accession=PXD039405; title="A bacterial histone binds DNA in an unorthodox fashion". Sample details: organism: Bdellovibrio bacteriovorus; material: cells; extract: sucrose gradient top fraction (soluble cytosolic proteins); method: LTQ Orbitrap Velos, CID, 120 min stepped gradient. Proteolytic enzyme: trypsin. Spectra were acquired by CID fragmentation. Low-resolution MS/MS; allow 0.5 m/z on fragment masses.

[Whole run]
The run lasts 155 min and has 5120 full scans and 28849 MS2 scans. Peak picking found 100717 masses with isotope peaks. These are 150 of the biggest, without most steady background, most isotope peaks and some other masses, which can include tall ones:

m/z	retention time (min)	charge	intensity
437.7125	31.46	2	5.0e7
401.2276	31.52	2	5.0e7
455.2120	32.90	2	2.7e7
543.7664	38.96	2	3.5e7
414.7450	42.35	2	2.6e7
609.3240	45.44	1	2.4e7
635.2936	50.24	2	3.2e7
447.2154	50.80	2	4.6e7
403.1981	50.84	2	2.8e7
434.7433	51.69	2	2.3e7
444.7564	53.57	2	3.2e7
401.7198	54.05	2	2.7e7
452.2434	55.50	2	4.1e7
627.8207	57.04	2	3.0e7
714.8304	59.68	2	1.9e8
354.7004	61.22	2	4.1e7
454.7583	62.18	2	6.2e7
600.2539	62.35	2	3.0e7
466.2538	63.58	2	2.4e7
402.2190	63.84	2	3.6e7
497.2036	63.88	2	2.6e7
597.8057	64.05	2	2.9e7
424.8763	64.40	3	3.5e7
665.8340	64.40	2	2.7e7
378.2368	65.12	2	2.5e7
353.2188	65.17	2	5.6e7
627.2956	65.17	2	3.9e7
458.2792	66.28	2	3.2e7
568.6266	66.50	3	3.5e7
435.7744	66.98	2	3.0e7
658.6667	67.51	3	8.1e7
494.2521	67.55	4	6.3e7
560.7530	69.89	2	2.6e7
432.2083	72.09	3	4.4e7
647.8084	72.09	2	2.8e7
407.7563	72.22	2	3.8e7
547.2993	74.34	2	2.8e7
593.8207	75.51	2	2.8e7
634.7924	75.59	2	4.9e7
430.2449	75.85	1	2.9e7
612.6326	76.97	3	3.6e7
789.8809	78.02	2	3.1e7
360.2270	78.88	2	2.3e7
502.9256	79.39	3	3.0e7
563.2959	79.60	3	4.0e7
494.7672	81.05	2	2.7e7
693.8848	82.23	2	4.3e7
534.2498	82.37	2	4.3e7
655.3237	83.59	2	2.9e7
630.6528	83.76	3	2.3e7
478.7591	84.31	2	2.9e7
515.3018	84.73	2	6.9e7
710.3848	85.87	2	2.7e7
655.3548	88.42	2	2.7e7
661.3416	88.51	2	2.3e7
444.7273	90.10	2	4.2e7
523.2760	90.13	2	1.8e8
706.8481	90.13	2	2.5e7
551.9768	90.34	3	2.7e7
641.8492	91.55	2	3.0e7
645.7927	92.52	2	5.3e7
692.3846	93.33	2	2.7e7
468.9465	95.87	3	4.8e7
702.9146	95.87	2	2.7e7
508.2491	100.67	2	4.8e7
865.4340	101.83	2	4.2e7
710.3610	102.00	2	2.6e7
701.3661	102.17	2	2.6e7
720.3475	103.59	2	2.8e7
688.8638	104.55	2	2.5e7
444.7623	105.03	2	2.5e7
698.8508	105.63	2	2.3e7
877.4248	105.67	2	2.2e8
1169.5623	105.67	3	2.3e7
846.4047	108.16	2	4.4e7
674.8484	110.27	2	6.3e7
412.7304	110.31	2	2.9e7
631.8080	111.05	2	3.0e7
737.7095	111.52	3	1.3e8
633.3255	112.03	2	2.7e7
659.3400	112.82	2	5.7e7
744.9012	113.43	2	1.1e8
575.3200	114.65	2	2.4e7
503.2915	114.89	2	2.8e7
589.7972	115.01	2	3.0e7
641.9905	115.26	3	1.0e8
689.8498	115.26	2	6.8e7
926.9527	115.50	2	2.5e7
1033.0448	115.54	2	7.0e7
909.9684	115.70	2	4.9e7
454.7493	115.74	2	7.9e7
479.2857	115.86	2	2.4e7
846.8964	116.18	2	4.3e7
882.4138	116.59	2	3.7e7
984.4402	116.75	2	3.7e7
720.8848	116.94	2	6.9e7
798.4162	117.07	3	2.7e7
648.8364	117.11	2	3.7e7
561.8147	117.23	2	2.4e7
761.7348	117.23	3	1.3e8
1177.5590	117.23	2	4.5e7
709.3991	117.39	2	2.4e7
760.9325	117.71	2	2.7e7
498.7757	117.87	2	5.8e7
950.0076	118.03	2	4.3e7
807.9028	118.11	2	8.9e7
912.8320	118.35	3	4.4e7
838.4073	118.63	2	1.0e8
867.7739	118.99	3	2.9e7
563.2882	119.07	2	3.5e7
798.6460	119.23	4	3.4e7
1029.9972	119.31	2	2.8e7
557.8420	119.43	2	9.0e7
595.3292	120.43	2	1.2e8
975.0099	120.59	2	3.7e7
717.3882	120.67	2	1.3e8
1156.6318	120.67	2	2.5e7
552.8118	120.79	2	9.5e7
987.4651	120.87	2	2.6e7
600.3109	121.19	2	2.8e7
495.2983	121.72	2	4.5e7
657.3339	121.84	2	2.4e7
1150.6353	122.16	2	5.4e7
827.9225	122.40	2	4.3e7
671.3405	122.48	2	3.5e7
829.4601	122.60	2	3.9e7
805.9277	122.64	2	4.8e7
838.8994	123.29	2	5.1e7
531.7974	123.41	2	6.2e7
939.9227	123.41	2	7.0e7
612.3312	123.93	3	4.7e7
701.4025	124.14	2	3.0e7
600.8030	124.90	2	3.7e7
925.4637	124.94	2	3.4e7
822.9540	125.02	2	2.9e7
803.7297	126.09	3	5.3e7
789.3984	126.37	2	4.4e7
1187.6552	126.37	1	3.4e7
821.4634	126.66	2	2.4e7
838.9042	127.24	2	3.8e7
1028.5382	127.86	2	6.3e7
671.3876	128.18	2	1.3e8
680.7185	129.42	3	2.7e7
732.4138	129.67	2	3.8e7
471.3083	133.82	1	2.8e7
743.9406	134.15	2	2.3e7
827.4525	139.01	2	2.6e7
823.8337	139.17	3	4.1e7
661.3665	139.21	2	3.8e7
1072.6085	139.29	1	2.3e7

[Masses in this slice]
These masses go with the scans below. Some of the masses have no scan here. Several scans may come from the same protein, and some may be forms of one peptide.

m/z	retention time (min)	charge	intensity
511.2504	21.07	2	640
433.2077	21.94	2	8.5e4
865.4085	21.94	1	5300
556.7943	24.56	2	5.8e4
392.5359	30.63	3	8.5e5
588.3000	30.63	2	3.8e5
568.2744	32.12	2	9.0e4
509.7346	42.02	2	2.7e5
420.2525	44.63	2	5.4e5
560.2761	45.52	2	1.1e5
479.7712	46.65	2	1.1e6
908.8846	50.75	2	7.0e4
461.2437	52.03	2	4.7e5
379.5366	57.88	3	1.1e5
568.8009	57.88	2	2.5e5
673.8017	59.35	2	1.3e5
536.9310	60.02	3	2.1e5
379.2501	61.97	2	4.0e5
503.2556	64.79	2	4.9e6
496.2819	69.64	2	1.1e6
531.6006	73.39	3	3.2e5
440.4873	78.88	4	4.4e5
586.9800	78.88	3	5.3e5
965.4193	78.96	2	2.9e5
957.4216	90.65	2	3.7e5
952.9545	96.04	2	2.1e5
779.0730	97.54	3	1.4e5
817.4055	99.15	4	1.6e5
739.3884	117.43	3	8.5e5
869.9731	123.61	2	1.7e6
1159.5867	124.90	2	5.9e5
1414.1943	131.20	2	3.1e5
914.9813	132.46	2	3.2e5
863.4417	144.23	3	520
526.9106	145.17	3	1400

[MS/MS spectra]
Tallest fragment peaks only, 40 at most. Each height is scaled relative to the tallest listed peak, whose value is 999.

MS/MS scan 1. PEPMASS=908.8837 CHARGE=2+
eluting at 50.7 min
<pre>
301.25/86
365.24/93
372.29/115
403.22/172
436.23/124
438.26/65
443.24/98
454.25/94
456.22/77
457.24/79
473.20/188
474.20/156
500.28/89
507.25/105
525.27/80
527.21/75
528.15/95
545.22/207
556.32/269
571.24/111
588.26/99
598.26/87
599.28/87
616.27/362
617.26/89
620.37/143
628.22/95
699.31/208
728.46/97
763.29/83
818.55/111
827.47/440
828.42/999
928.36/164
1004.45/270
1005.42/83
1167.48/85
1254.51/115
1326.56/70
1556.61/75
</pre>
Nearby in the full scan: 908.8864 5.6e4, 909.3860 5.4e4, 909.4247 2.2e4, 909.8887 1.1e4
Top hit: YPSGSASYN[+0.9840]GSQGSPNDK - 90%
From: Putative Flp pilus-assembly TadG-like N-terminal domain-containing protein (Bd0148, Q6MRD9)
Fragment ions: 827.47 = y17^2, 1004.45 = y10, 545.22 = b6-18, 473.20 = y4, 928.36 = b9, 436.23 = y9-18^2, 1254.51 = y12, 818.55 = y17-18^2, 628.22 = y12^2, 1167.48 = y11, 1005.42 = y10 13C, 456.22 = y4-17, 1556.61 = y16, 1326.56 = b14-18

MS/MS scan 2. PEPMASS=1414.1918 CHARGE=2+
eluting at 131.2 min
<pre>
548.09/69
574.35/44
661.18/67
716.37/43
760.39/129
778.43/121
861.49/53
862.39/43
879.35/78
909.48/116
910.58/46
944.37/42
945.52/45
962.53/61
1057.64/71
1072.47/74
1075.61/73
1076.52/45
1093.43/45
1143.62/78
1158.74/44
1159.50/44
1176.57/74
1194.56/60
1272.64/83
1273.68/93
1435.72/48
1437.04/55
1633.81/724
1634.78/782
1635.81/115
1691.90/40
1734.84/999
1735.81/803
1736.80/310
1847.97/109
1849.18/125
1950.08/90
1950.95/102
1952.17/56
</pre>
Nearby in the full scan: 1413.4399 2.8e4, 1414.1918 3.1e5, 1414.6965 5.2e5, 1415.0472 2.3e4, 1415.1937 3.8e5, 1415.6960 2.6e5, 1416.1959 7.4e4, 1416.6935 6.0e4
Top hit: EGYTDLVTTITPTYEAYSFTGTLQR - 90%
From: Pkn protein (pkn, Q6MIK7)
Fragment ions: 1734.84 = y15, 1735.81 = y15 13C, 1634.78 = y14 13C, 1633.81 = y14, 760.39 = b7-18, 778.43 = b7, 909.48 = y8, 1847.97 = y16, 1273.68 = b12-18, 1272.64 = y11, 879.35 = b8, 1143.62 = y10, 1072.47 = y9, 1176.57 = b11-18, 1075.61 = b10-18, 548.09 = b5-18, 661.18 = b6-18, 962.53 = b9-18, 1194.56 = b11, 861.49 = b8-18, 1435.72 = y12, 910.58 = y8 13C, 1093.43 = b10, 574.35 = y5

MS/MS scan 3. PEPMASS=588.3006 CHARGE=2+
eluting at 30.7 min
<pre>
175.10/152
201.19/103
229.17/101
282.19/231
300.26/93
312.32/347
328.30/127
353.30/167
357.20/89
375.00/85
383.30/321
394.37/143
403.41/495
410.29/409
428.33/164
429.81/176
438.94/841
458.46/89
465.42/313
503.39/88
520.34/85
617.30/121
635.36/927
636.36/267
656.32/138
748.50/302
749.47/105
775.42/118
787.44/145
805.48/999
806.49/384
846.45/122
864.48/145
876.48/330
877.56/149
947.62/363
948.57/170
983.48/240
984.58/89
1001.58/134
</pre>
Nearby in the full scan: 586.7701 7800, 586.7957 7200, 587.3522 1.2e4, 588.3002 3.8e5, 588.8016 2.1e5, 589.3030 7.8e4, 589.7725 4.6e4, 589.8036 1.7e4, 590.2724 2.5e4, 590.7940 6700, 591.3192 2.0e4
Top hit: EVAAGLDHAHR - 99%
From: Pkn protein (pkn, Q6MIK7)
Fragment ions: 805.48 = y7, 635.36 = y5, 438.94 = y8^2, 403.41 = y7^2, 410.29 = b5-18, 806.49 = y7 13C, 947.62 = y9, 312.32 = y2, 876.48 = y8, 383.30 = y3, 748.50 = y6, 636.36 = y5 13C, 983.48 = b10-18, 282.19 = b3-18, 429.81 = y8-18^2, 948.57 = y9 13C, 353.30 = b4-18, 428.33 = b5, 175.10 = y1, 877.56 = y8 13C, 787.44 = y7-18, 864.48 = b9, 394.37 = y7-18^2, 656.32 = b7, 1001.58 = b10, 846.45 = b9-18, 775.42 = b8-18, 749.47 = y6 13C, 201.19 = a2, 229.17 = b2, 300.26 = b3, 984.58 = b10-18 13C, 503.39 = y4-17, 375.00 = y6^2, 520.34 = y4

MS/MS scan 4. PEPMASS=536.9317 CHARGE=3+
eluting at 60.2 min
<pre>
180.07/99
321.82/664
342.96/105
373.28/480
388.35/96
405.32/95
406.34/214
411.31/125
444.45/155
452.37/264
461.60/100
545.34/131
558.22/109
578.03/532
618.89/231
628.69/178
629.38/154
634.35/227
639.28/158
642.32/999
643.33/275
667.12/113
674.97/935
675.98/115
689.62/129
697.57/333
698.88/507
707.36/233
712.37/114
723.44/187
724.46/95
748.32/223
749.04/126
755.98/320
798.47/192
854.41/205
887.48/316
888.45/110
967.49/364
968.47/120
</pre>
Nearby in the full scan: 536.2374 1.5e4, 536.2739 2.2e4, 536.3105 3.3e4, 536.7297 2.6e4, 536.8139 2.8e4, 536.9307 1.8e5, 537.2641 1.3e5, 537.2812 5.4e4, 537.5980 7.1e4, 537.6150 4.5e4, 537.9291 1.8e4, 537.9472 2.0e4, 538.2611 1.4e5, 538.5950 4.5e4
Top hit: LM[+15.9949]DQAHVGVPGDPTR - 99%
From: Putative Flp pilus-assembly TadG-like N-terminal domain-containing protein (Bd0148, Q6MRD9)
Fragment ions: 642.32 = y6, 674.97 = y13^2, 321.82 = y6^2, 373.28 = y3, 967.49 = b9, 643.33 = y6 13C, 618.89 = b12^2, 748.32 = y14^2, 406.34 = b7^2, 798.47 = y8, 723.44 = y7-18, 545.34 = y5, 968.47 = b9 13C, 712.37 = b6, 558.22 = b5-17, 724.46 = y7-18 13C

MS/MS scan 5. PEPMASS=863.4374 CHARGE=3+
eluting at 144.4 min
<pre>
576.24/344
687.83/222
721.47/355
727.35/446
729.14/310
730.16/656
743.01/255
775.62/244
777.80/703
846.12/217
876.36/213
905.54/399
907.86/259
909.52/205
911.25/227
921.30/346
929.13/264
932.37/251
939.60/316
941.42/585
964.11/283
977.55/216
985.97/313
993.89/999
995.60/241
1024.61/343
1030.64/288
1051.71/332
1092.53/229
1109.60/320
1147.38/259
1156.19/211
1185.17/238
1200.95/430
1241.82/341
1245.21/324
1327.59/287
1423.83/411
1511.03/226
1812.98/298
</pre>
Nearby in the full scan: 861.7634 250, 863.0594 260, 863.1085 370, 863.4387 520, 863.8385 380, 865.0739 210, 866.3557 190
Top hit: none found

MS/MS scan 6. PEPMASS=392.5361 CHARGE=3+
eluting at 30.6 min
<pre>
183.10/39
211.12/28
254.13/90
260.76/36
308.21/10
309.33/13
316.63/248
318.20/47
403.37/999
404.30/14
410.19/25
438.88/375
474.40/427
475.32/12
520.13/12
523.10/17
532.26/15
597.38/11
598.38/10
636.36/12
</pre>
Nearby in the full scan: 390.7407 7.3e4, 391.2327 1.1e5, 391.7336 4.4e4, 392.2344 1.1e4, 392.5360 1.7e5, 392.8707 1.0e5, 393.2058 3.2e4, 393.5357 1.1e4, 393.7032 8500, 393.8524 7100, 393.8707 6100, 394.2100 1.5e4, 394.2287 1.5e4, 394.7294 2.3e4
Top hit: EVAAGLDHAHR - 99%
From: Pkn protein (pkn, Q6MIK7)
Fragment ions: 403.37 = y7^2, 474.40 = y9^2, 438.88 = y8^2, 316.63 = y9^3, 318.20 = y5^2, 260.76 = y4^2, 211.12 = b2-18, 410.19 = b5-18

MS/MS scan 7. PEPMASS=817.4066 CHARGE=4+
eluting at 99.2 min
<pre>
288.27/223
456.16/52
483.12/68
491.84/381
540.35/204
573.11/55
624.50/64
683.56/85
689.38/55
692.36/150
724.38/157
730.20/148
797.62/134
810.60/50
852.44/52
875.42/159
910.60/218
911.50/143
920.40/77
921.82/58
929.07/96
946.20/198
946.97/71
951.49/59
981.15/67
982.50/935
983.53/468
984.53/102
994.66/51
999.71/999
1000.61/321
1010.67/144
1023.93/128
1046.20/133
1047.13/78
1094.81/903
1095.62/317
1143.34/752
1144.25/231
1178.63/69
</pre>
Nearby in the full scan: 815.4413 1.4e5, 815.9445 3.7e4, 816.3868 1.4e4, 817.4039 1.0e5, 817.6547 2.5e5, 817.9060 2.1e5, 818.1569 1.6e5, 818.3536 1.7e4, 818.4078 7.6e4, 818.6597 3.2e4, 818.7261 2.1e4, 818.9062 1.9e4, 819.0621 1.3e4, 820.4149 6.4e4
Top hit: TPQRPPAYAPPAEAAEGEERLDLDTSTDIR - 99%
From: Pkn protein (pkn, Q6MIK7)
Fragment ions: 982.50 = b9, 1094.81 = y20^2, 1143.34 = y21^2, 983.53 = b9 13C, 491.84 = b9^2, 288.27 = y2, 910.60 = y16^2, 540.35 = b10^2, 946.20 = y17^2, 724.38 = b14^2 or y20-18^3, 692.36 = y6, 730.20 = y20^3, 1010.67 = y18^2, 1046.20 = y19^2, 1023.93 = y28^3, 929.07 = y26^3, 920.40 = y8, 1178.63 = y22^2, 483.12 = b4, 981.15 = y27^3, 624.50 = b12^2, 456.16 = b8^2, 810.60 = y14^2

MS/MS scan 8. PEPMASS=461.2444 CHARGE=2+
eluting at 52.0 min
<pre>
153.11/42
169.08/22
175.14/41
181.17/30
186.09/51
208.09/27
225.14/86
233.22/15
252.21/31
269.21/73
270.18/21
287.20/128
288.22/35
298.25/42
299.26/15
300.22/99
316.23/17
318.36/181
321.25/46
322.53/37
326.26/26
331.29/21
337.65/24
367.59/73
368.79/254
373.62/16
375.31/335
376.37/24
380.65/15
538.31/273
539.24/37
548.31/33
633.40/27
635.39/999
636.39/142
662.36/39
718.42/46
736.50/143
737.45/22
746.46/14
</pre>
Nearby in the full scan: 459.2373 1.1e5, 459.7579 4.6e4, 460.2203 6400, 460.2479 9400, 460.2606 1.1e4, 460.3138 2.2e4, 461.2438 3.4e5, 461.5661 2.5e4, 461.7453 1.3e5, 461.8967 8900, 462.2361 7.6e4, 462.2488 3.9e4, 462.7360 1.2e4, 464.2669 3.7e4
Top hit: ANTPYSLR - 99%
From: Pkn protein (pkn, Q6MIK7)
Fragment ions: 635.39 = y5, 375.31 = y3, 538.31 = y4, 368.79 = y6^2, 318.36 = y5^2, 736.50 = y6, 636.39 = y5 13C, 287.20 = b3, 269.21 = b3-18, 186.09 = b2, 718.42 = y6-18, 175.14 = y1, 539.24 = y4 13C, 288.22 = y2, 376.37 = y3 13C, 737.45 = y6 13C, 169.08 = b2-17

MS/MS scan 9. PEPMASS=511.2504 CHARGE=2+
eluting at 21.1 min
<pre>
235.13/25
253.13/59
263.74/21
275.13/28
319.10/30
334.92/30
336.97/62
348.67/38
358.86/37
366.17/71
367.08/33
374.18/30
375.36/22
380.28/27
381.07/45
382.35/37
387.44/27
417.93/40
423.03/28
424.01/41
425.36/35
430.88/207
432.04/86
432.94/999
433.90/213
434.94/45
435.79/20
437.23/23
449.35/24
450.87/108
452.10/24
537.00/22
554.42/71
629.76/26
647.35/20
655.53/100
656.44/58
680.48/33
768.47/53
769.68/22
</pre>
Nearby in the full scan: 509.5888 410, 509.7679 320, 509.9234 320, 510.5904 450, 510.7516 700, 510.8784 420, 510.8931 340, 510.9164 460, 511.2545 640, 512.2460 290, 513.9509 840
Top hit: none found

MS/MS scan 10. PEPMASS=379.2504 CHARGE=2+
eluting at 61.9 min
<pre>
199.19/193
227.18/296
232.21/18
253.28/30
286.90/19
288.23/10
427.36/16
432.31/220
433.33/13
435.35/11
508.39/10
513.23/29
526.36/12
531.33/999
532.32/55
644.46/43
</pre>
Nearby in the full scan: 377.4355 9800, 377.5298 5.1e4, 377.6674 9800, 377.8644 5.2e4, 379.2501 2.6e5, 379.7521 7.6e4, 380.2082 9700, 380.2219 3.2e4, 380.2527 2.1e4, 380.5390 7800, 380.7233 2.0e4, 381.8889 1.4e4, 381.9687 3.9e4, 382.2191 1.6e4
Top hit: ILVTVGR - 99%
From: Dihydrolipoyl dehydrogenase (pdhD, Q6MPR7)
Fragment ions: 531.33 = y5, 227.18 = b2, 432.31 = y4, 199.19 = a2, 532.32 = y5 13C, 644.46 = y6, 513.23 = y5-18, 232.21 = y2, 427.36 = b4, 433.33 = y4 13C, 526.36 = b5, 508.39 = b5-18

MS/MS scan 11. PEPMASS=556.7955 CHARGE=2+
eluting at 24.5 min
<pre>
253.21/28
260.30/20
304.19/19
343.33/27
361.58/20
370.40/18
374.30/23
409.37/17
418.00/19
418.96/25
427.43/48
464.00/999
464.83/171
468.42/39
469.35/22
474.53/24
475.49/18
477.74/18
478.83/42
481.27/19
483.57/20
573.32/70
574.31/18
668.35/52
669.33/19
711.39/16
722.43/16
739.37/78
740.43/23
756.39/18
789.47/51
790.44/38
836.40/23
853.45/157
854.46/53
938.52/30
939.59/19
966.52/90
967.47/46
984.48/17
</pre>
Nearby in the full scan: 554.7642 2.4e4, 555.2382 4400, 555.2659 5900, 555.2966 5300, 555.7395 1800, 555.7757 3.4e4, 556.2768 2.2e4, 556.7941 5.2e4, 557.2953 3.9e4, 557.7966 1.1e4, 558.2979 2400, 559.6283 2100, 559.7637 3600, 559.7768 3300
Top hit: RPNGDQANLK - 99%
From: Dihydrolipoyl dehydrogenase (pdhD, Q6MPR7)
Fragment ions: 853.45 = b8, 966.52 = b9, 739.37 = b7, 573.32 = y5, 854.46 = b8 13C, 668.35 = b6, 967.47 = b9 13C, 478.83 = y9^2, 374.30 = y3, 740.43 = b7 13C, 836.40 = b8-17, 260.30 = y2, 669.33 = b6 13C, 574.31 = y5 13C

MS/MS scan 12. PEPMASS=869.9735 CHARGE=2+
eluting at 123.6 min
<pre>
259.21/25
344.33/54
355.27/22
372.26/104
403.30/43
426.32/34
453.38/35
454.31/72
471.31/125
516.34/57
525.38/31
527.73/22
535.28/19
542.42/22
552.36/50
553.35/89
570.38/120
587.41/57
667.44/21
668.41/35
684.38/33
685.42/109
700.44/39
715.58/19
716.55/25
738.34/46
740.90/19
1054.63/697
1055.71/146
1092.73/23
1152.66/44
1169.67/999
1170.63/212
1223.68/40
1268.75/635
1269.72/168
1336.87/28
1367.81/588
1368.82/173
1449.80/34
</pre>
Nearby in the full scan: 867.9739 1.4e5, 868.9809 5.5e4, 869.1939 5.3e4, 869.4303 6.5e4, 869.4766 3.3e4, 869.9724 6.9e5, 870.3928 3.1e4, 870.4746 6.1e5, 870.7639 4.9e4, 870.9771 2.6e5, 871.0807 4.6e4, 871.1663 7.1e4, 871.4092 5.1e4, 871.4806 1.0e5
Top hit: NSGIVVDPQELALLDR - 99%
From: Lipoprotein (Bd1205, Q6MNN9)
Fragment ions: 1169.67 = y10, 1054.63 = y9, 1268.75 = y11, 1367.81 = y12, 1170.63 = y10 13C, 1368.82 = y12 13C, 1269.72 = y11 13C, 1055.71 = y9 13C, 471.31 = b5, 570.38 = b6, 685.42 = b7, 372.26 = b4, 553.35 = b6-17, 454.31 = b5-17, 587.41 = y5, 516.34 = y4, 344.33 = a4, 552.36 = b6-18, 403.30 = y3, 1223.68 = b12, 700.44 = y6, 453.38 = b5-18, 668.41 = b7-17, 1449.80 = b14, 684.38 = y12^2, 1336.87 = b13, 259.21 = b3, 542.42 = a6, 355.27 = b4-17, 667.44 = b7-18

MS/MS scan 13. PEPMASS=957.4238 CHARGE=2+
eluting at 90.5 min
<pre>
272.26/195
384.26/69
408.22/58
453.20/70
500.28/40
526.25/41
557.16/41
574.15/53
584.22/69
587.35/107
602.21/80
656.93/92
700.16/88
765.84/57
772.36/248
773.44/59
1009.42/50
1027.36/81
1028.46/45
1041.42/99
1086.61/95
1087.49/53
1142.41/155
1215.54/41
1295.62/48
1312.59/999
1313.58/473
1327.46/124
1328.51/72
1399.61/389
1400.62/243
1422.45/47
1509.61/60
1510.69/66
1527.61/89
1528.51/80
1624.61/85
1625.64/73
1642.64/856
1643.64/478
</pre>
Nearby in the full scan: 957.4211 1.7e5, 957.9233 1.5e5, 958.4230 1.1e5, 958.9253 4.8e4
Top hit: YGYMSPEQADGQSIDPR - 99%
From: Pkn protein (pkn, Q6MIK7)
Fragment ions: 1312.59 = y12, 1642.64 = b15, 1643.64 = b15 13C, 1313.58 = y12 13C, 1399.61 = y13, 772.36 = y7, 1400.62 = y13 13C, 272.26 = y2, 1142.41 = b10, 1327.46 = b12, 587.35 = y5, 1086.61 = y10, 656.93 = y12^2, 1527.61 = b14, 700.16 = y13^2, 1624.61 = b15-18, 1027.36 = b9, 1528.51 = b14 13C, 602.21 = b5, 1328.51 = b12 13C, 384.26 = b3, 584.22 = b5-18, 1510.69 = b14-17, 1509.61 = b14-18, 773.44 = y7 13C, 765.84 = y14^2, 1087.49 = y10 13C, 574.15 = a5, 1009.42 = b9-18, 1295.62 = y12-17, 1028.46 = b9 13C, 1215.54 = y11, 500.28 = y4

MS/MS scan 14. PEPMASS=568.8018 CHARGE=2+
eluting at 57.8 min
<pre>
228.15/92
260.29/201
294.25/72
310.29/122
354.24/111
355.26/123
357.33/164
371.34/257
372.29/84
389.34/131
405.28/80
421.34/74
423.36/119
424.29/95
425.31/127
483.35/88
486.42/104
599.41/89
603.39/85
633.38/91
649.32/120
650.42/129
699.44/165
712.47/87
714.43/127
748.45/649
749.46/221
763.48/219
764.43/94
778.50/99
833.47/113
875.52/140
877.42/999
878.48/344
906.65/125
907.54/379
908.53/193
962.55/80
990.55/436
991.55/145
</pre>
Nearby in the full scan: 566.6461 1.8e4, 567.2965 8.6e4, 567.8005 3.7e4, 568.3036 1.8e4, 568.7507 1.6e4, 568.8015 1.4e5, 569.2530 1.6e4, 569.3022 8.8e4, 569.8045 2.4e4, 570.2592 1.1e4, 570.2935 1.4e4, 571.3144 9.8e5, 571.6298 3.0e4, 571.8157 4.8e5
Top hit: FRTEVDELK - 99%
From: Putative Flp pilus-assembly TadG-like N-terminal domain-containing protein (Bd0148, Q6MRD9)
Fragment ions: 877.42 = b7, 748.45 = b6, 990.55 = b8, 878.48 = b7 13C, 749.46 = b6 13C, 260.29 = y2, 991.55 = b8 13C, 389.34 = y3, 714.43 = y6-18, 833.47 = y7, 633.38 = b5, 603.39 = y5, 962.55 = a8, 405.28 = b3

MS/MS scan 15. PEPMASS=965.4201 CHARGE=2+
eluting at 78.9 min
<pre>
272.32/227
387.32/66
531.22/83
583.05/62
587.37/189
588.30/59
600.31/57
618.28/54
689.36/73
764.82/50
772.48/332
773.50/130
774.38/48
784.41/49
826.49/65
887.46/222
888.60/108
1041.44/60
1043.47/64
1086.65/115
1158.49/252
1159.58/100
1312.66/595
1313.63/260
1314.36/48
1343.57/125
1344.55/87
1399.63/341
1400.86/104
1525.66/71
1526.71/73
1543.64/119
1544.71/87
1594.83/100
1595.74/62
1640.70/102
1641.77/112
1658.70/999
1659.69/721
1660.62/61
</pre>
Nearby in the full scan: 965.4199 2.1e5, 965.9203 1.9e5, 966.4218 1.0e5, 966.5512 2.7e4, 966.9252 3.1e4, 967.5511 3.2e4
Against scan 13, the neutral mass is about 15.99 Da heavier. The peaks in common include scan 13's y2, y5, y7, y10, y12 and y13. Shifted by that mass: that scan's b5 to 618.28, b9 to 1043.47, b10 to 1158.49, b12 to 1343.57, b14 to 1543.64.
Top hit: YGYM[+15.9949]SPEQADGQSIDPR - 99%
From: Pkn protein (pkn, Q6MIK7)
Fragment ions: 1658.70 = b15, 1659.69 = b15 13C, 1312.66 = y12, 1399.63 = y13, 772.48 = y7, 1313.63 = y12 13C, 1158.49 = b10, 272.32 = y2, 887.46 = y8, 587.37 = y5, 773.50 = y7 13C, 1343.57 = b12, 1543.64 = b14, 1086.65 = y10, 1641.77 = b15-17, 888.60 = y8 13C, 1640.70 = b15-18, 1159.58 = b10 13C, 1544.71 = b14 13C, 1344.55 = b12 13C, 531.22 = b4, 1526.71 = b14-17, 1525.66 = b14-18, 387.32 = y3, 826.49 = b7-18, 1043.47 = b9, 588.30 = y5 13C, 600.31 = b5-18, 618.28 = b5, 764.82 = y14-18^2

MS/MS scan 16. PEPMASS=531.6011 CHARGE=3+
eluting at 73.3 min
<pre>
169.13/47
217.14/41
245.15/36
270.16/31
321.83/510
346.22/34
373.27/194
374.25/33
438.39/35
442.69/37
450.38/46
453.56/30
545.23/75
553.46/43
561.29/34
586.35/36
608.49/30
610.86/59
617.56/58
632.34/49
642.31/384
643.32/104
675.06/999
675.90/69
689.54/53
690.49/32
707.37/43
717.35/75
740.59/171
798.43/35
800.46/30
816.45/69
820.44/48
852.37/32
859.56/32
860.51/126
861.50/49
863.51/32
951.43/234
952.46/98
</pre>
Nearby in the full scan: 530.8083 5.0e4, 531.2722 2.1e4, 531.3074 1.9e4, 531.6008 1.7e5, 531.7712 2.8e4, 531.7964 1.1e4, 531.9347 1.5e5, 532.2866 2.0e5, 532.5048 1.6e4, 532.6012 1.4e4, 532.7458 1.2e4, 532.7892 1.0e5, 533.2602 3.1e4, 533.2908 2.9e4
Compared with scan 4, the neutral mass is about 15.99 Da lighter. Recurring here: that scan's y3, y5, y6, y6^2, y8 and y13^2. Moved by the same mass, divided by the ion's charge: scan 4's b9 to 951.43, b12^2 to 610.86, y14^2 to 740.59.
Top hit: LMDQAHVGVPGDPTR - 99%
From: Putative Flp pilus-assembly TadG-like N-terminal domain-containing protein (Bd0148, Q6MRD9)
Fragment ions: 675.06 = y13^2, 321.83 = y6^2, 642.31 = y6, 951.43 = b9, 373.27 = y3, 740.59 = y14^2, 643.32 = y6 13C, 952.46 = b9 13C, 545.23 = y5, 610.86 = b12^2, 617.56 = y12^2, 217.14 = a2, 245.15 = b2, 798.43 = y8, 374.25 = y3 13C, 852.37 = b8

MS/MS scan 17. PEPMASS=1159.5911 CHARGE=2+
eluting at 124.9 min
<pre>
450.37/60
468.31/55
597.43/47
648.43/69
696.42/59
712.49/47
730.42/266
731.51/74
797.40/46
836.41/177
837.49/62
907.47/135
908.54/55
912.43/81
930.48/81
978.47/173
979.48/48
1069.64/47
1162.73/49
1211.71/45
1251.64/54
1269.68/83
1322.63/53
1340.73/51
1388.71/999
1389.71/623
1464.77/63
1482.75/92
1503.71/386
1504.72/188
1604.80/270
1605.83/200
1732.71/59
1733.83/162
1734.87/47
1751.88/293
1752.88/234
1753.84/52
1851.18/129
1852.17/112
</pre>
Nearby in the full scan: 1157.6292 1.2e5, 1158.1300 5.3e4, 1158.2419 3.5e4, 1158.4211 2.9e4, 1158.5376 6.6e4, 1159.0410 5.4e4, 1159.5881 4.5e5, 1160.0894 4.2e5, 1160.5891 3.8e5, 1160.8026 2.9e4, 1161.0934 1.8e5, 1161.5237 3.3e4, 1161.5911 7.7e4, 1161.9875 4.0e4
Top hit: TVPAVVFTDPEIAAAGMTEAEAK - 99%
From: Dihydrolipoyl dehydrogenase (pdhD, Q6MPR7)
Fragment ions: 1388.71 = y14, 1389.71 = y14 13C, 1503.71 = y15, 1751.88 = y17, 1604.80 = y16, 1752.88 = y17 13C, 1605.83 = y16 13C, 1504.72 = y15 13C, 836.41 = y8, 978.47 = y10, 1733.83 = y17-18, 907.47 = y9, 1482.75 = b15, 1269.68 = b12, 912.43 = b9-18, 930.48 = b9, 648.43 = y6, 1464.77 = b15-18, 837.49 = y8 13C, 450.37 = b5-18, 696.42 = b7-18, 468.31 = b5, 908.54 = y9 13C, 1251.64 = b12-18, 1322.63 = b13-18, 1340.73 = b13, 1162.73 = y12, 979.48 = y10 13C, 797.40 = b8-18

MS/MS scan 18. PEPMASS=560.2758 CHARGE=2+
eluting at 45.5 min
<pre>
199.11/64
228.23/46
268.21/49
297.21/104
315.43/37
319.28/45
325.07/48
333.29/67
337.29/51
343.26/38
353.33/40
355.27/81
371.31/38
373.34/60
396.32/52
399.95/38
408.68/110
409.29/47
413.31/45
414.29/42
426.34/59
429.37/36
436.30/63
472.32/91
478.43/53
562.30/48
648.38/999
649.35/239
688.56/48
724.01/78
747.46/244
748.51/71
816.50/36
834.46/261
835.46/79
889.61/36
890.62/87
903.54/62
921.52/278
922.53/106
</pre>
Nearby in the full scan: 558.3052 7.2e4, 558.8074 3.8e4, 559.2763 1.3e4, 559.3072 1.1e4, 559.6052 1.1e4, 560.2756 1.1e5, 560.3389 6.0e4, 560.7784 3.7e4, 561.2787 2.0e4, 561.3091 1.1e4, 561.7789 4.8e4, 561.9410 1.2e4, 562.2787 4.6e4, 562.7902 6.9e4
Top hit: TPSSVSPMGTR - 99%
From: Pkn protein (pkn, Q6MIK7)
Fragment ions: 648.38 = y6, 921.52 = y9, 834.46 = y8, 747.46 = y7, 649.35 = y6 13C, 408.68 = y8-18^2, 922.53 = y9 13C, 472.32 = b5, 355.27 = b4-18, 835.46 = y8 13C, 748.51 = y7 13C, 333.29 = y3, 199.11 = b2, 903.54 = y9-18, 373.34 = b4, 268.21 = b3-18

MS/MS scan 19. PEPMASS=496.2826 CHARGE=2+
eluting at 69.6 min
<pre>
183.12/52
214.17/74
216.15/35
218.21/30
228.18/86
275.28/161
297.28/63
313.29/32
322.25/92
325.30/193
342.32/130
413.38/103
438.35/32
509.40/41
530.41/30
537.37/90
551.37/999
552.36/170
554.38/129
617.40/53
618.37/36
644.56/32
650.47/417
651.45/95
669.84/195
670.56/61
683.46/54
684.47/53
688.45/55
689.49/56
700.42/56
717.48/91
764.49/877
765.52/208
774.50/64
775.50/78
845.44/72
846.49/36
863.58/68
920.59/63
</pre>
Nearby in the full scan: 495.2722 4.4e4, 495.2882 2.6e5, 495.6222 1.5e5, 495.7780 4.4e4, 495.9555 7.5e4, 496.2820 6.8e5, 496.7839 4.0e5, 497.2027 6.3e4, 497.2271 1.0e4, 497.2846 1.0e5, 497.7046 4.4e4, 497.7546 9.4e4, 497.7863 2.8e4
Top hit: AGVNVLYGAK - 99%
From: Dihydrolipoyl dehydrogenase (pdhD, Q6MPR7)
Fragment ions: 551.37 = y5, 764.49 = y7, 650.47 = y6, 765.52 = y7 13C, 325.30 = b4-17, 552.36 = y5 13C, 275.28 = y3, 342.32 = b4, 554.38 = b6, 413.38 = a5, 651.45 = y6 13C, 717.48 = b7, 537.37 = b6-17, 228.18 = b3, 845.44 = b9, 863.58 = y8, 774.50 = b8, 920.59 = y9, 700.42 = b7-17, 689.49 = a7, 438.35 = y4, 218.21 = y2

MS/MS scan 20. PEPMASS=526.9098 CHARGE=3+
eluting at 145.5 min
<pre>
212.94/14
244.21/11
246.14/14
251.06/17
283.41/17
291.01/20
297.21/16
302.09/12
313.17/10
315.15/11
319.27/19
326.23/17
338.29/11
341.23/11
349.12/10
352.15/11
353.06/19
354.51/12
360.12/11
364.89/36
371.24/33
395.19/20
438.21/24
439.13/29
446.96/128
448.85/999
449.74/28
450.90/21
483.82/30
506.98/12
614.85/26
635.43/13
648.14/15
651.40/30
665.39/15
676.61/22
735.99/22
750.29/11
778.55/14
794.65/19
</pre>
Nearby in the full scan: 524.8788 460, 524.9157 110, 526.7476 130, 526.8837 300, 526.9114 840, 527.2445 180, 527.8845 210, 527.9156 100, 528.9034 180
Top hit: none found

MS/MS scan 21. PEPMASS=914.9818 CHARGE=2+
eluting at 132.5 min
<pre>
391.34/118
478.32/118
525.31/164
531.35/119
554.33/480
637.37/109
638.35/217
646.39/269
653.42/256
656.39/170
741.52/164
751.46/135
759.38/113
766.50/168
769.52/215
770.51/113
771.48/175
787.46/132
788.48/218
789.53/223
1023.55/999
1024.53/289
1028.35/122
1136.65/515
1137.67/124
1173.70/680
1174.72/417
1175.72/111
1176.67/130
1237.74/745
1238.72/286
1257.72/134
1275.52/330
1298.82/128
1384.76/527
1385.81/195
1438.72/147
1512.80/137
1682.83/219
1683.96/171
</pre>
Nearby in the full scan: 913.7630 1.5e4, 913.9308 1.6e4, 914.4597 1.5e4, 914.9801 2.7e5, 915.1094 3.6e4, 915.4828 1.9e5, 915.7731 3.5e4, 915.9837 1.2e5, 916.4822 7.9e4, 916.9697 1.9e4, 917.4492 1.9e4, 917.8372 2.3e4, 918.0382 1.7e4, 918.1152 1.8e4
Top hit: TNTQFTIEQIVYMIK - 99%
From: Pkn protein (pkn, Q6MIK7)
Fragment ions: 1023.55 = y8, 1237.74 = y10, 1384.76 = y11, 1136.65 = y9, 554.33 = y4, 1275.52 = b11, 1024.53 = y8 13C, 1238.72 = y10 13C, 653.42 = y5, 1682.83 = b14, 788.48 = b7-18, 1385.81 = y11 13C, 1683.96 = b14 13C, 766.50 = y6, 1438.72 = b12, 1512.80 = y12, 1257.72 = b11-18, 1176.67 = b10, 1137.67 = y9 13C, 391.34 = y3

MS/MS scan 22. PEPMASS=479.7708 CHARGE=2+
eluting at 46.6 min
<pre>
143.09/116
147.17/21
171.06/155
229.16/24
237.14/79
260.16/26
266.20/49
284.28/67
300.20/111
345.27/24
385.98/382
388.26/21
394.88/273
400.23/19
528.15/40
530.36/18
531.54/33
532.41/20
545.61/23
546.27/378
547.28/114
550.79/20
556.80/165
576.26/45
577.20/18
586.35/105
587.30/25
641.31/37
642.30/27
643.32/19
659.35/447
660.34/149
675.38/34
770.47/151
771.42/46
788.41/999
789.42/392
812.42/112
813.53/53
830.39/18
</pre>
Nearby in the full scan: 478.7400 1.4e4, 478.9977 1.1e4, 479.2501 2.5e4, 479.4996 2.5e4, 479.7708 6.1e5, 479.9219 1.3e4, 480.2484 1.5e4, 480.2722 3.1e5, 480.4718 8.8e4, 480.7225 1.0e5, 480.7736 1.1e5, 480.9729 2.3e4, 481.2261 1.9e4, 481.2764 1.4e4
Top hit: AVELYVHK - 99%
From: Lipoprotein (Bd1205, Q6MNN9)
Fragment ions: 788.41 = y6, 659.35 = y5, 789.42 = y6 13C, 546.27 = y4, 394.88 = y6^2, 171.06 = b2, 770.47 = y6-18, 660.34 = y5 13C, 143.09 = a2, 547.28 = y4 13C, 812.42 = b7, 300.20 = b3, 284.28 = y2, 813.53 = b7 13C, 266.20 = y2-18, 576.26 = b5, 641.31 = y5-18, 675.38 = b6, 147.17 = y1, 577.20 = b5 13C

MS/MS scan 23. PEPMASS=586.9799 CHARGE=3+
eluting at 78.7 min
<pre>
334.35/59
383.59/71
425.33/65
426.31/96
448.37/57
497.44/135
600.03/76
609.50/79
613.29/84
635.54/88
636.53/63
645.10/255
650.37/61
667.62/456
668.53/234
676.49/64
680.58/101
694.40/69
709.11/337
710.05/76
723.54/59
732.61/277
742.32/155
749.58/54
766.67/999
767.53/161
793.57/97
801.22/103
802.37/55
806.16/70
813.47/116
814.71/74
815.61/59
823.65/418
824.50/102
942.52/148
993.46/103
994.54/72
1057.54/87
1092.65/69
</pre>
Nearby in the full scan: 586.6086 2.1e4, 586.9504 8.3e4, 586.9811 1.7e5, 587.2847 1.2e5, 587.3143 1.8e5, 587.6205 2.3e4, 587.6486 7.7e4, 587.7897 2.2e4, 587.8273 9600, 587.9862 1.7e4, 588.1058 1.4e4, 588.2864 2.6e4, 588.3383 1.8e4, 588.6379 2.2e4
Top hit: ASHEGVLVAEVIAGHNR - 99%
From: Dihydrolipoyl dehydrogenase (pdhD, Q6MPR7)
Fragment ions: 766.67 = y7, 667.62 = y6 or b14^2, 732.61 = y14^2, 767.53 = y7 13C, 497.44 = b10^2, 993.46 = b10, 801.22 = y15^2, 793.57 = b8, 426.31 = y3, 994.54 = b10 13C, 694.40 = b7, 1092.65 = b11, 425.33 = b4, 676.49 = b7-18, 650.37 = y6-17, 723.54 = y14-18^2, 334.35 = y6^2, 448.37 = y8^2, 749.58 = y7-17

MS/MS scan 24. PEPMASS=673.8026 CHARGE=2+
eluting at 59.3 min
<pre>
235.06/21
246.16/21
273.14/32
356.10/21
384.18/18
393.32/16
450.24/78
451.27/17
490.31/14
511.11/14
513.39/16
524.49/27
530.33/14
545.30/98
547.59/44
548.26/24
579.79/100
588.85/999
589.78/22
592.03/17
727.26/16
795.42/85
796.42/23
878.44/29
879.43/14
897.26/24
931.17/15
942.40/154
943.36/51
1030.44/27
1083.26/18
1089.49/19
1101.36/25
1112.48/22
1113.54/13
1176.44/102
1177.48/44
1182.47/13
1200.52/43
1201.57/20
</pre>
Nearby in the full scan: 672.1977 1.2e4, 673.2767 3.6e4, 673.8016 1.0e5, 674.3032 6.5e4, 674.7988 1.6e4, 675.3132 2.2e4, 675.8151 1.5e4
Top hit: AVSM[+15.9949]M[+15.9949]ETDGFVK - 99%
From: Dihydrolipoyl dehydrogenase (pdhD, Q6MPR7)
Fragment ions: 588.85 = y10^2, 942.40 = y8, 1176.44 = y10, 579.79 = y10-18^2, 545.30 = y9^2, 795.42 = y7, 450.24 = y4, 943.36 = y8 13C, 1177.48 = y10 13C, 1200.52 = b11, 1101.36 = b10, 897.26 = b8, 548.26 = y5-17, 796.42 = y7 13C, 246.16 = y2, 1201.57 = b11 13C, 451.27 = y4 13C, 393.32 = y3, 1182.47 = b11-18

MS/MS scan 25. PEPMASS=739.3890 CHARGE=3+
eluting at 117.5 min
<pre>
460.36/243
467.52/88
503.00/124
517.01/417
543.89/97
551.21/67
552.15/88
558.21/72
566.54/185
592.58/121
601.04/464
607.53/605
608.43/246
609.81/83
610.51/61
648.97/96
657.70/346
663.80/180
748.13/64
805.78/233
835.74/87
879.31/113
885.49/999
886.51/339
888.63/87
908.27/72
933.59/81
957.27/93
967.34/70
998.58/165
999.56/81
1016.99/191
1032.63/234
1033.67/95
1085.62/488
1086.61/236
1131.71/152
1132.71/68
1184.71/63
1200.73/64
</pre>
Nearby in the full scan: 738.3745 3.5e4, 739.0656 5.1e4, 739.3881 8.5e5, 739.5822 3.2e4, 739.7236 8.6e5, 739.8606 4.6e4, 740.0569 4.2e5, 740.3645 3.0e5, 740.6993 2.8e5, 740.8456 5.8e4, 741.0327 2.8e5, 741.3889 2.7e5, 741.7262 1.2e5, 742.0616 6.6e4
Top hit: IAVNLNHGNVVSIYDFGVER - 99%
From: Pkn protein (pkn, Q6MIK7)
Fragment ions: 885.49 = y7, 607.53 = y5, 1085.62 = y9, 601.04 = b12-18^2, 517.01 = b10^2, 657.70 = b13-18^2, 886.51 = y7 13C, 460.36 = y4, 1086.61 = y9 13C, 1032.63 = b10, 805.78 = b15^2, 1016.99 = y18^2, 566.54 = b11^2, 998.58 = y8, 1131.71 = b11, 879.31 = b16^2, 1033.67 = b10 13C, 957.27 = b18^2, 467.52 = b9^2, 609.81 = b12^2, 999.56 = y8 13C, 933.59 = b9, 967.34 = y17^2, 1132.71 = b11 13C, 748.13 = b14^2, 1200.73 = b12-18, 1184.71 = y10

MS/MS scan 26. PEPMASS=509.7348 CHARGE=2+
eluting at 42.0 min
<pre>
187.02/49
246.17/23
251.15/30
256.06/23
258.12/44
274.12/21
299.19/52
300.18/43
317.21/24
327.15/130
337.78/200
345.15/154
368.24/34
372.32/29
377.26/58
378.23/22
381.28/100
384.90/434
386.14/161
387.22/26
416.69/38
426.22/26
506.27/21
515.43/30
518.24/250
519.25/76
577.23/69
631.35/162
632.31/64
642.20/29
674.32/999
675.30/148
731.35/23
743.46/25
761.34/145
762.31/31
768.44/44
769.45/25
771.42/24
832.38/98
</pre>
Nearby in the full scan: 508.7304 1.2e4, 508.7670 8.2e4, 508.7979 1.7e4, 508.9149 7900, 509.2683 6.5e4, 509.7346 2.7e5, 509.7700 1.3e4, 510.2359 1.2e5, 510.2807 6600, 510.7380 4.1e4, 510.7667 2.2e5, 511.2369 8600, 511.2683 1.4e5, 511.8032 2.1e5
Top hit: ADASPAEMAR - 99%
From: Lipoprotein (Bd1205, Q6MNN9)
Fragment ions: 674.32 = y6, 337.78 = y6^2, 345.15 = b4, 675.30 = y6 13C, 761.34 = y7, 327.15 = b4-18, 381.28 = y7^2, 832.38 = y8, 577.23 = y5, 377.26 = y3, 187.02 = b2, 258.12 = b3, 416.69 = y8^2, 762.31 = y7 13C, 642.20 = b7, 317.21 = a4, 246.17 = y2, 506.27 = y4

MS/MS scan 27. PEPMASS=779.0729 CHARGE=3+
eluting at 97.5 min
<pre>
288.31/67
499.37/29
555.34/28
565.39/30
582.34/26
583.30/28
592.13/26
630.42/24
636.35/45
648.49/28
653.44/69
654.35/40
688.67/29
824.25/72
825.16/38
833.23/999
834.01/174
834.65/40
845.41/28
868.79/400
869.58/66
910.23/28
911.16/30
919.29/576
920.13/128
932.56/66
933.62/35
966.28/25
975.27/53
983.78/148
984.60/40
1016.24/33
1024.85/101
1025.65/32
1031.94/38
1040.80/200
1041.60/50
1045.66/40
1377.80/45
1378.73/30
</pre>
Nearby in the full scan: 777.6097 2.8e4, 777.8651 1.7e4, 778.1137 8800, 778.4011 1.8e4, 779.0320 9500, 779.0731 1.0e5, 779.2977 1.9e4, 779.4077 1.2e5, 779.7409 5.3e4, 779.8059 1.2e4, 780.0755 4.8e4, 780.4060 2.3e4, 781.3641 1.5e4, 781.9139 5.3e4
Top hit: VGVNETAPTGNLHLSNTGAVDLR - 99%
From: Putative cell wall surface anchor family protein (Bd3267, Q6MIA0)
Fragment ions: 833.23 = y16^2, 919.29 = y18^2, 868.79 = y17^2, 1040.80 = y20^2, 983.78 = y19^2, 1024.85 = b21^2, 653.44 = b7-18, 288.31 = y2, 869.58 = b9, 932.56 = y9, 1045.66 = y10, 933.62 = y9 13C, 499.37 = b5, 555.34 = y5-18, 910.23 = y18-18^2, 648.49 = y12^2, 582.34 = b6-18, 592.13 = y11^2, 630.42 = y6

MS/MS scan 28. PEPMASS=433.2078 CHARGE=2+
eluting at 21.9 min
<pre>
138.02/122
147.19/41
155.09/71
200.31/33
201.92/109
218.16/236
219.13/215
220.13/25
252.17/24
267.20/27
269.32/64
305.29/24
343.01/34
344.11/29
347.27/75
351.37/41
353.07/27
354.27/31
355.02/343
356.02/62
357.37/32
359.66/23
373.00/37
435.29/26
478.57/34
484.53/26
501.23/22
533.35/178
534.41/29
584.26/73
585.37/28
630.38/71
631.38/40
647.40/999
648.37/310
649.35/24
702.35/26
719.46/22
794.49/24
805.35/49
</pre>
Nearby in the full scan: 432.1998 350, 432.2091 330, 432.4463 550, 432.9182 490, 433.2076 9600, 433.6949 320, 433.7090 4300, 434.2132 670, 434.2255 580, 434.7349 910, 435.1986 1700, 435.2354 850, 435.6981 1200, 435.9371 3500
Top hit: AM[+15.9949]NVSEAK - 99%
From: Putative RNA-binding protein (rbpA, Q6MN64)
Fragment ions: 647.40 = y6, 218.16 = y2, 219.13 = b2, 533.35 = y5, 347.27 = y3, 147.19 = y1, 534.41 = y5 13C, 267.20 = y5^2, 702.35 = b7-17, 794.49 = y7, 305.29 = a3, 501.23 = b5-18, 719.46 = b7

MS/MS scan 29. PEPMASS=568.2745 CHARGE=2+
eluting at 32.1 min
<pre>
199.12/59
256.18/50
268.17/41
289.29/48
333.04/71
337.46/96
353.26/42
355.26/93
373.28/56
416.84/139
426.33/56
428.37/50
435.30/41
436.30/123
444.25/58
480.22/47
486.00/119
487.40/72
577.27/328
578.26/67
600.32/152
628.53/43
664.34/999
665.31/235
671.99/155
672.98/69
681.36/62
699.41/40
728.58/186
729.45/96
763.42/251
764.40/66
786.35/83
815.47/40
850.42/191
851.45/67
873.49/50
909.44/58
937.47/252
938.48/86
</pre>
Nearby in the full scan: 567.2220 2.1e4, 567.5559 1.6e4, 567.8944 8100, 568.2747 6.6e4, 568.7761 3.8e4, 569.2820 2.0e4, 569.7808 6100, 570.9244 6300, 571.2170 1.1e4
Compared with scan 18, this peptide measures about 16.00 Da heavier. Recurring here: scan 18's b2 and b4. Shifted by that mass: that scan's y6 to 664.34, y7 to 763.42, y8 to 850.42, y9 to 937.47.
Top hit: TPSSVSPM[+15.9949]GTR - 99%
From: Pkn protein (pkn, Q6MIK7)
Fragment ions: 664.34 = y6, 577.27 = y5, 937.47 = y9, 763.42 = y7, 665.31 = y6 13C, 850.42 = y8, 416.84 = y8-18^2, 355.26 = b4-18, 938.48 = y9 13C, 786.35 = b8-17, 851.45 = y8 13C, 578.26 = y5 13C, 764.40 = y7 13C, 199.12 = b2, 444.25 = a5, 373.28 = b4, 289.29 = y5^2, 480.22 = y4, 268.17 = b3-18

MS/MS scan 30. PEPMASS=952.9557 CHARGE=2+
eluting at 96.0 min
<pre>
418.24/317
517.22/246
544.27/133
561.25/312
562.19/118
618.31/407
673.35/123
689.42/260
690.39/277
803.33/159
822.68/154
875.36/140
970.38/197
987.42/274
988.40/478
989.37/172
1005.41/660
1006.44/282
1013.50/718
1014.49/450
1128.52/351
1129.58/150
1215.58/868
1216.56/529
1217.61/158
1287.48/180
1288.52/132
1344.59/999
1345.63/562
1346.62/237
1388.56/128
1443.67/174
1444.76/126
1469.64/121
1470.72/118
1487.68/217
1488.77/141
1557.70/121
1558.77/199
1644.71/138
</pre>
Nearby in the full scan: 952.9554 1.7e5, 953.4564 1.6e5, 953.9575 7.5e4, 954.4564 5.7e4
Top hit: M[+15.9949]LSNVESDLPNATVADGR - 99%
From: Putative Flp pilus-assembly TadG-like N-terminal domain-containing protein (Bd0148, Q6MRD9)
Fragment ions: 1344.59 = y13, 1215.58 = y12, 1013.50 = y10, 1005.41 = b9, 1345.63 = y13 13C, 988.40 = b9-17, 1014.49 = y10 13C, 618.31 = y6, 1128.52 = y11, 418.24 = y4, 561.25 = b5, 1006.44 = b9 13C, 690.39 = b6, 987.42 = b9-18, 689.42 = y7, 517.22 = y5, 1487.68 = b14, 1558.77 = b15, 1287.48 = b12, 1443.67 = y14, 989.37 = b9-17 13C, 803.33 = y8, 1129.58 = y11 13C, 1488.77 = b14 13C, 875.36 = b8-17, 1644.71 = y16, 544.27 = b5-17, 1288.52 = b12 13C, 1388.56 = b13, 1444.76 = y14 13C, 673.35 = b6-17, 1469.64 = b14-18, 1557.70 = y15, 1470.72 = b14-18 13C, 562.19 = b5 13C

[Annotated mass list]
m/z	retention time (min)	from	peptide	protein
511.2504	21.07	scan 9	unassigned	-
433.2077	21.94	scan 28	AM[+15.9949]NVSEAK	rbpA
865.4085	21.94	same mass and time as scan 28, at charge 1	AM[+15.9949]NVSEAK	rbpA
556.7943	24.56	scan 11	RPNGDQANLK	pdhD
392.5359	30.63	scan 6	EVAAGLDHAHR	pkn
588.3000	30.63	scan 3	EVAAGLDHAHR	pkn
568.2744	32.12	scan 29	TPSSVSPM[+15.9949]GTR	pkn
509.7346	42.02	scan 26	ADASPAEMAR	Lipoprotein (Q6MNN9)
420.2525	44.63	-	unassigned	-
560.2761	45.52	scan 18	TPSSVSPMGTR	pkn
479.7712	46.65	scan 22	AVELYVHK	Lipoprotein (Q6MNN9)
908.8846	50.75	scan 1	YPSGSASYN[+0.9840]GSQGSPNDK	Putative Flp pilus-assembly TadG-like N-terminal domain-containing protein (Q6MRD9)
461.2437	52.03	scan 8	ANTPYSLR	pkn
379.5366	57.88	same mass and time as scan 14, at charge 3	FRTEVDELK	Putative Flp pilus-assembly TadG-like N-terminal domain-containing protein (Q6MRD9)
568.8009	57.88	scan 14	FRTEVDELK	Putative Flp pilus-assembly TadG-like N-terminal domain-containing protein (Q6MRD9)
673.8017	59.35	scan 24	AVSM[+15.9949]M[+15.9949]ETDGFVK	pdhD
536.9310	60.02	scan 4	LM[+15.9949]DQAHVGVPGDPTR	Putative Flp pilus-assembly TadG-like N-terminal domain-containing protein (Q6MRD9)
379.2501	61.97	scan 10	ILVTVGR	pdhD
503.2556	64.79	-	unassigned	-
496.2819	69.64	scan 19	AGVNVLYGAK	pdhD
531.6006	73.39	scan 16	LMDQAHVGVPGDPTR	Putative Flp pilus-assembly TadG-like N-terminal domain-containing protein (Q6MRD9)
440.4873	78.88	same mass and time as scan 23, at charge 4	ASHEGVLVAEVIAGHNR	pdhD
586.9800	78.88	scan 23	ASHEGVLVAEVIAGHNR	pdhD
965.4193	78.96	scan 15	YGYM[+15.9949]SPEQADGQSIDPR	pkn
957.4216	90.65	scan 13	YGYMSPEQADGQSIDPR	pkn
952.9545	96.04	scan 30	M[+15.9949]LSNVESDLPNATVADGR	Putative Flp pilus-assembly TadG-like N-terminal domain-containing protein (Q6MRD9)
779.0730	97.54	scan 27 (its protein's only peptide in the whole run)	VGVNETAPTGNLHLSNTGAVDLR	Putative cell wall surface anchor family protein (Q6MIA0) (rests on one peptide)
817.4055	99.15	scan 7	TPQRPPAYAPPAEAAEGEERLDLDTSTDIR	pkn
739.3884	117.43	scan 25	IAVNLNHGNVVSIYDFGVER	pkn
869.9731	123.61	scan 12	NSGIVVDPQELALLDR	Lipoprotein (Q6MNN9)
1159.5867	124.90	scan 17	TVPAVVFTDPEIAAAGMTEAEAK	pdhD
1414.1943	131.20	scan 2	EGYTDLVTTITPTYEAYSFTGTLQR	pkn
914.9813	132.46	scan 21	TNTQFTIEQIVYMIK	pkn
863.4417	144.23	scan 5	unassigned	-
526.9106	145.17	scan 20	unassigned	-

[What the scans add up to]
- Scans 1, 4, 14, 16 and 30: 4 peptides of Putative Flp pilus-assembly TadG-like N-terminal domain-containing protein (Bd0148, Q6MRD9). These scans cover residues 321-347, 417-434 and 443-457 of its 739 residues.
- Scans 2, 3, 6, 7, 8, 13, 15, 18, 21, 25 and 29: 8 peptides of Pkn protein (pkn, Q6MIK7). These scans cover residues 65-84, 109-134, 190-206, 343-372, 418-428, 542-549 and 553-577 of its 653 residues.
- Scans 10, 11, 17, 19, 23 and 24: 6 peptides of Dihydrolipoyl dehydrogenase (pdhD, Q6MPR7). These scans cover residues 228-237, 266-282, 323-339, 345-367 and 387-398 of its 473 residues.
- Scans 12, 22 and 26: 3 peptides of Lipoprotein (Bd1205, Q6MNN9). These scans cover residues 48-73 and 77-84 of its 144 residues.